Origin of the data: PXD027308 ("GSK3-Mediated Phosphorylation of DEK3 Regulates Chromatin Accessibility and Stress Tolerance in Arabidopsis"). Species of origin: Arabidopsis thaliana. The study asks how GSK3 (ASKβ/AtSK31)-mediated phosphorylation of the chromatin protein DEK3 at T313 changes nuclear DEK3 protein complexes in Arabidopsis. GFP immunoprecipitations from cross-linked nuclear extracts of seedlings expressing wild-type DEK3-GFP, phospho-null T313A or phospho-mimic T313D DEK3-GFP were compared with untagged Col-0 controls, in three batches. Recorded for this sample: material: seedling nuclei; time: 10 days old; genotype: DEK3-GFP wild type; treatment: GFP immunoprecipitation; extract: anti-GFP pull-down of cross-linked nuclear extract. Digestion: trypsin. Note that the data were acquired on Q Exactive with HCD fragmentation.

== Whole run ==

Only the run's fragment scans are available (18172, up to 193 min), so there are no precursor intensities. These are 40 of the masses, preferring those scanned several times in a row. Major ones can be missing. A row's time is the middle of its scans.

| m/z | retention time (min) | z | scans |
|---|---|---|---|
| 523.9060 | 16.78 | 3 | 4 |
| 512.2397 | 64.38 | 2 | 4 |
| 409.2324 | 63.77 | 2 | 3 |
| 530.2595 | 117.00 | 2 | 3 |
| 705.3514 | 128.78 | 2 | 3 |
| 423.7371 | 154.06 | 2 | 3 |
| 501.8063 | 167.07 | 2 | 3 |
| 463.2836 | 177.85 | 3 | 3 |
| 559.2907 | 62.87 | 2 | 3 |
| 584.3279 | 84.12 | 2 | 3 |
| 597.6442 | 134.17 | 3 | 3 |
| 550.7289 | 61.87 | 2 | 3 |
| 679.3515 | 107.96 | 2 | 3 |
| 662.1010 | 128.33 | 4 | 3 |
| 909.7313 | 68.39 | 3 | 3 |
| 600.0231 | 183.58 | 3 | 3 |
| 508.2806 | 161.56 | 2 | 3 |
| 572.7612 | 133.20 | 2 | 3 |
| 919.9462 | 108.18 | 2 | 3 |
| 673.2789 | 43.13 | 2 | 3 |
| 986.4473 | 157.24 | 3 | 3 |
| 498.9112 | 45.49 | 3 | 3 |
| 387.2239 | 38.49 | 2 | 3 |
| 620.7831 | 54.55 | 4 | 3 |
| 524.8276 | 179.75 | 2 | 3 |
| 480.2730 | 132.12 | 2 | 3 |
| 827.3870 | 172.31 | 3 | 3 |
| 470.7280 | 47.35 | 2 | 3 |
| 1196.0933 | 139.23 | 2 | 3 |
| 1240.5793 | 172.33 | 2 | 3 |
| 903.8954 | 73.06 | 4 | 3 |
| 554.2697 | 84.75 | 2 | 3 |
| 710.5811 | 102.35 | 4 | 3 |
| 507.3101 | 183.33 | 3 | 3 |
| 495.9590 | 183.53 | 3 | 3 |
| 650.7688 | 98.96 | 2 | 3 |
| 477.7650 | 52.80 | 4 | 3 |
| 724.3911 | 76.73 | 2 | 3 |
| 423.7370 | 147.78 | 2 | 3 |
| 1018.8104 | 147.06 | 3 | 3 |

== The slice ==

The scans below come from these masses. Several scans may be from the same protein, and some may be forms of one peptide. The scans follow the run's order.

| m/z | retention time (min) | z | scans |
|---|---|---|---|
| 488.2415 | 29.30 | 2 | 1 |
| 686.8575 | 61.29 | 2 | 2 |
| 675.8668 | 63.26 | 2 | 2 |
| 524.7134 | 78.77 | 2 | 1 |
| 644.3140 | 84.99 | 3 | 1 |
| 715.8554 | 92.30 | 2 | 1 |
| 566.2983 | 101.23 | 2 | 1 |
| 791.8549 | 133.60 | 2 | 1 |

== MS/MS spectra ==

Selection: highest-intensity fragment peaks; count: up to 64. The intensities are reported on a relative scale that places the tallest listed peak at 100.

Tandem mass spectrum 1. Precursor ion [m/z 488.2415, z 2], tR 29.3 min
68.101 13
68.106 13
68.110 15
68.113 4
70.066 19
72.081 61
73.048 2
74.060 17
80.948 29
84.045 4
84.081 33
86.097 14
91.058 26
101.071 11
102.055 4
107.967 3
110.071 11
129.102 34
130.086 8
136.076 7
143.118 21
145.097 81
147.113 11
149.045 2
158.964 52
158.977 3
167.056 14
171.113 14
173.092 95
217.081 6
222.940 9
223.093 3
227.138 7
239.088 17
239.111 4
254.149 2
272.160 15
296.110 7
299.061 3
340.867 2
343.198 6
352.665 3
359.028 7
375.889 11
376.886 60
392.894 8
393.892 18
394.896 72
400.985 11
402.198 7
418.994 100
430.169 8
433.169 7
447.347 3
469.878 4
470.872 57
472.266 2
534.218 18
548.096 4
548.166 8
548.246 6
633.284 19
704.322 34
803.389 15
Assignment: TAVAVTHC[+45.9877]K - strong
Assignments: 147.113: y(1) +K, 296.110: y(2) +C[+45.9877], 433.169: y(3) +H, 534.218: y(4) +T, 633.284: y(5) +V, 704.322: y(6) +A, 352.665: y(6)++, 803.389: y(7) +V, 402.198: y(7)++, 173.092: b(2) +TA, 272.160: b(3) +V, 343.198: b(4) +A, 129.102: y(1)-H2O, 130.086: y(1)-NH3, 254.149: b(3)-H2O, 74.060: a(1), 145.097: a(2), 72.081: imm(V), 84.081: imm(K-NH3), 110.071: imm(H)

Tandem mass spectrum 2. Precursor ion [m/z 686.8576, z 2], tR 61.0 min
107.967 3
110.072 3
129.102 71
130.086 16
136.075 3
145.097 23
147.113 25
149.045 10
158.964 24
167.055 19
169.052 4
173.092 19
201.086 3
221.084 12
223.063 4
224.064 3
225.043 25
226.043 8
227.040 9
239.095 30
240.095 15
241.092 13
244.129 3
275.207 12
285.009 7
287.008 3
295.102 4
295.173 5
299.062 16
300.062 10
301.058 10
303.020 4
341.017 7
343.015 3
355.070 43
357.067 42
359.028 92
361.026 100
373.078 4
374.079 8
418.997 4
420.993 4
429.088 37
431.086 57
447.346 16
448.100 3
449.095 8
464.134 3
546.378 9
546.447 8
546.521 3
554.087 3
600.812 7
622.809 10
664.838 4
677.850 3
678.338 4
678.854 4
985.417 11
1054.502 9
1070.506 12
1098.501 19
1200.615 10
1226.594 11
Assignment: TAAENEFVTLKK plus a sodium ion in place of a proton (+21.982 Da), site not determined - very weak
Assignments: 147.113: y(1) +K, 275.207: y(2) +K, 1200.615: y(10), 600.812: y(10)++, 173.092: b(2) +TA, 244.129: b(3) +A, 985.417: b(9), 1098.501: b(10) +L, 1226.594: b(11) +K, 129.102: y(1)-H2O, 130.086: y(1)-NH3, 145.097: a(2), 1070.506: a(10), 677.850: p-H2O++, 678.338: p-NH3++

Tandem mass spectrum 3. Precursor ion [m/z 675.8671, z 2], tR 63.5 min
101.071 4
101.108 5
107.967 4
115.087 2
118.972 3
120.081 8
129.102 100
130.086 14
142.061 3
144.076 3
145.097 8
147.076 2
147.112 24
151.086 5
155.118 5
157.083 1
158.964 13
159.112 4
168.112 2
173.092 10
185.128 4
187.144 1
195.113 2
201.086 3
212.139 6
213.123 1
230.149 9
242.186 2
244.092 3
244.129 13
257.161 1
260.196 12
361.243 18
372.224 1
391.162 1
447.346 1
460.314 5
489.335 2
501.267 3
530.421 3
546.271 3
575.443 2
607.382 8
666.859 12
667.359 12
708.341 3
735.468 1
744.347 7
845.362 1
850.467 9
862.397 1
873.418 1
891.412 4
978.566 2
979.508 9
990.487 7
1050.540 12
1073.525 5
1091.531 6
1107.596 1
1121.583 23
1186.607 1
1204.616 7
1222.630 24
Assignment: unidentified

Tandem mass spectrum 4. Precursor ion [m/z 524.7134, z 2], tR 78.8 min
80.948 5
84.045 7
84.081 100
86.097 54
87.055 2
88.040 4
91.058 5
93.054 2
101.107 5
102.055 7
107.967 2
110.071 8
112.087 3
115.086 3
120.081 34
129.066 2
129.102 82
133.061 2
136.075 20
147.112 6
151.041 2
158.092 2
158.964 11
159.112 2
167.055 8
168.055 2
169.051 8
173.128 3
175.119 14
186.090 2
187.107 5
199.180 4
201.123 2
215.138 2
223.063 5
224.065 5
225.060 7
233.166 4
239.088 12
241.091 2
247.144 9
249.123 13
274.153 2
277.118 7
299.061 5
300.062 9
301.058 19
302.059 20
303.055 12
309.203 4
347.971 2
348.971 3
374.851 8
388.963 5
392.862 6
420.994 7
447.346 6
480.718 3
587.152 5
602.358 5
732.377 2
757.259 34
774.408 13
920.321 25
Assignment: KYGLNC[+45.9877]C[+45.9877]R - strong
Assignments: 175.119: y(1) +R, 587.152: y(4) +NC[+45.9877]C[+45.9877], 757.259: y(6) +GL, 920.321: y(7) +Y, 158.092: y(1)-NH3, 274.153: b(2)-H2O, 101.107: a(1), 84.081: imm(K-NH3), 86.097: imm(L/I), 87.055: imm(N), 112.087: imm(R-NH3), 136.075: imm(Y)

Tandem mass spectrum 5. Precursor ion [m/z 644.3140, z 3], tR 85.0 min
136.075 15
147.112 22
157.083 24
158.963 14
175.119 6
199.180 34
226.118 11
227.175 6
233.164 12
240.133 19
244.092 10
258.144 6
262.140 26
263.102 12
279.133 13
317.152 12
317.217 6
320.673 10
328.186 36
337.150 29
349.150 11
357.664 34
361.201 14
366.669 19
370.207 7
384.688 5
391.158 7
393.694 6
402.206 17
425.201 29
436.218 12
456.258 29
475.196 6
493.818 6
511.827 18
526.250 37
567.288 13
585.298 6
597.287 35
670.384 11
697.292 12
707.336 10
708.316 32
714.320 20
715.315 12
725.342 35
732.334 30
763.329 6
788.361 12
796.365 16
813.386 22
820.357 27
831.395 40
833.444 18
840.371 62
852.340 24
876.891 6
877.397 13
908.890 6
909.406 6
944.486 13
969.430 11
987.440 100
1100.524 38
Assignment: EKVNNM(ox)VLFDQATYDK - very strong
Assignments: 147.112: y(1) +K, 262.140: y(2) +D, 425.201: y(3) +Y, 526.250: y(4) +T, 597.287: y(5) +A, 725.342: y(6) +Q, 840.371: y(7) +D, 987.440: y(8) +F, 1100.524: y(9) +L, 258.144: b(2) +EK, 585.298: b(5) +VNN, 732.334: b(6) +M(ox), 366.669: b(6)++, 831.395: b(7) +V, 944.486: b(8) +L, 707.336: y(6)-H2O, 708.316: y(6)-NH3, 969.430: y(8)-H2O, 240.133: b(2)-H2O, 567.288: b(5)-H2O, 714.320: b(6)-H2O, 357.664: b(6)-H2O++, 813.386: b(7)-H2O, 244.092: DQ internal, 263.102: FD internal, 391.158: FDQ internal, 456.258: KVNN internal, 475.196: VNNM(ox) internal, 136.075: imm(Y)

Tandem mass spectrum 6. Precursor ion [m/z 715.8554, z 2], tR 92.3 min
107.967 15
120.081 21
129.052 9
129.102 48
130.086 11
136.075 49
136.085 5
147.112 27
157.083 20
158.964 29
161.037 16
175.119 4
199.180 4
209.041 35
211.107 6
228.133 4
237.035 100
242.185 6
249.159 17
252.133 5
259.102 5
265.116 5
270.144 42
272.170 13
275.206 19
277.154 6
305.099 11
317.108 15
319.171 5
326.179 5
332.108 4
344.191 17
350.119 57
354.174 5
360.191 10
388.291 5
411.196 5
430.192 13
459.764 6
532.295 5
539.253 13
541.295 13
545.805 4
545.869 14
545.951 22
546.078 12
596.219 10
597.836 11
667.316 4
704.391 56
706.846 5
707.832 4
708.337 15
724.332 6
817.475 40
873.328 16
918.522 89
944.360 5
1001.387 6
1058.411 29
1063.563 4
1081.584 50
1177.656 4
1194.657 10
Assignment: SC[+45.9877]LYTISNDIKK - strong
Assignments: 147.112: y(1) +K, 275.206: y(2) +K, 388.291: y(3) +I, 704.391: y(6) +SND, 817.475: y(7) +I, 918.522: y(8) +T, 459.764: y(8)++, 1081.584: y(9) +Y, 541.295: y(9)++, 1194.657: y(10) +L, 597.836: y(10)++, 237.035: b(2) +SC[+45.9877], 350.119: b(3) +L, 129.102: y(1)-H2O, 130.086: y(1)-NH3, 532.295: y(9)-H2O++, 332.108: b(3)-H2O, 596.219: b(5)-H2O, 209.041: a(2), 706.846: p-H2O++, 242.185: IK internal, 249.159: LY-CO internal, 265.116: YT internal, 277.154: LY internal, 317.108: SND internal, 430.192: ISND internal, 136.075: imm(Y)

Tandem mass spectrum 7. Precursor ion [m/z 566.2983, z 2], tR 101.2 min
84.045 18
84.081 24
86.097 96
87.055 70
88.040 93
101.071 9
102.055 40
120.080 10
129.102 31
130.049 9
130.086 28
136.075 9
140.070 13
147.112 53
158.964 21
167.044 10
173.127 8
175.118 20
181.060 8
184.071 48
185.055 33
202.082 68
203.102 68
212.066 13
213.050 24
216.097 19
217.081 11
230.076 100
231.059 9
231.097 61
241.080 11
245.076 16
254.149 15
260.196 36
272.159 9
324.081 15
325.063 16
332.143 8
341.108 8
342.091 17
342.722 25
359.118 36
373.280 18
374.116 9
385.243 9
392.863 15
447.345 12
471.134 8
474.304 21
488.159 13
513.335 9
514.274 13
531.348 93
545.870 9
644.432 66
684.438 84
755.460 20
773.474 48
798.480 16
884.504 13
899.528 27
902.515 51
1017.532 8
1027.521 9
Assignment: NDEELGTLLK - very strong
Assignments: 147.112: y(1) +K, 260.196: y(2) +L, 373.280: y(3) +L, 531.348: y(5) +GT, 644.432: y(6) +L, 773.474: y(7) +E, 902.515: y(8) +E, 230.076: b(2) +ND, 359.118: b(3) +E, 488.159: b(4) +E, 129.102: y(1)-H2O, 130.086: y(1)-NH3, 513.335: y(5)-H2O, 755.460: y(7)-H2O, 884.504: y(8)-H2O, 212.066: b(2)-H2O, 213.050: b(2)-NH3, 341.108: b(3)-H2O, 342.091: b(3)-NH3, 471.134: b(4)-NH3, 87.055: a(1), 202.082: a(2), 217.081: DE-CO internal, 245.076: DE internal, 254.149: LGT-H2O internal, 272.159: LGT internal, 374.116: DEE internal, 385.243: LGTL internal, 84.045: imm(E-H2O), 84.081: imm(K-NH3), 86.097: imm(L/I), 88.040: imm(D), 102.055: imm(E)
Probably co-isolated: TETNPLSVLR, 2+, precursor 565.31. Ions: 175.118: y(1), 231.097: b(2), 332.143: b(3), 474.304: y(4), 684.438: y(6), 798.480: y(7), 899.528: y(8)

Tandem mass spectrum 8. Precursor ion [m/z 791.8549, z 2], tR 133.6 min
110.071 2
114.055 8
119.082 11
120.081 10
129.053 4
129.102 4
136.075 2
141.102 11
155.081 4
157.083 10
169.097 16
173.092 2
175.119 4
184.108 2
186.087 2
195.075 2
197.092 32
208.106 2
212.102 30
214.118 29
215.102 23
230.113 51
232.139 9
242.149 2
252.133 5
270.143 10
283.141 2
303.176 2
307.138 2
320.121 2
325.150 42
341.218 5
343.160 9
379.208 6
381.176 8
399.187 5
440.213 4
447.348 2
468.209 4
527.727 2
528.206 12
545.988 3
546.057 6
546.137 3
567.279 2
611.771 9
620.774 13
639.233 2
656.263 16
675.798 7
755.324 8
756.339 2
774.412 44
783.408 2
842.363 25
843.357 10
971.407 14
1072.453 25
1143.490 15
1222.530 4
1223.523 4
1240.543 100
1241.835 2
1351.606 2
Assignment: [+42.0106]-ATQPATESVQC[+45.9877]FGR - strong
Assignments: 175.119: y(1) +R, 232.139: y(2) +G, 379.208: y(3) +F, 528.206: y(4) +C[+45.9877], 656.263: y(5) +Q, 755.324: y(6) +V, 842.363: y(7) +S, 971.407: y(8) +E, 1072.453: y(9) +T, 1143.490: y(10) +A, 1240.543: y(11) +P, 620.774: y(11)++, 114.055: b(1) +[+42.0106]-A, 215.102: b(2) +T, 343.160: b(3) +Q, 440.213: b(4) +P, 639.233: y(5)-NH3, 527.727: y(9)-H2O++, 1222.530: y(11)-H2O, 1223.523: y(11)-NH3, 611.771: y(11)-H2O++, 675.798: y(12)-H2O++, 197.092: b(2)-H2O, 325.150: b(3)-H2O, 141.102: PA-CO internal, 155.081: AT-H2O internal, 169.097: PA internal, 173.092: AT internal, 212.102: TQ-H2O internal, 230.113: TQ internal, 252.133: PAT-H2O internal, 270.143: PAT internal, 399.187: PATE internal, 120.081: imm(F)

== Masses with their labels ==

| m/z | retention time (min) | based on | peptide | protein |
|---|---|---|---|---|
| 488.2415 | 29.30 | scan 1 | TAVAVTHC[+45.9877]K | RPS16C (or a close relative) |
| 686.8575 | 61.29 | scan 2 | TAAENEFVTLKK + a sodium ion in place of a proton (+21.982 Da) (site open) (only a guess) | - |
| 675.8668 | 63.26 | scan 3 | unassigned | - |
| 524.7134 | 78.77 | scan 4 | KYGLNC[+45.9877]C[+45.9877]R | RPS29A |
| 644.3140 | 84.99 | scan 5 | EKVNNM(ox)VLFDQATYDK | RPS25D (or a close relative) |
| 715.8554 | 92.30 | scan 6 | SC[+45.9877]LYTISNDIKK | rpl20 |
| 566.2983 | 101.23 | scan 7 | NDEELGTLLK | HTA12 |
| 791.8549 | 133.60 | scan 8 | [+42.0106]-ATQPATESVQC[+45.9877]FGR | RPS16C (or a close relative) |

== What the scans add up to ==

- Scans 1 and 8: 2 peptides of Small ribosomal subunit protein uS9x (RPS16C, Q42340). These scans cover residues 2-15 and 18-26 of its 146 residues. Each could also come from a close relative.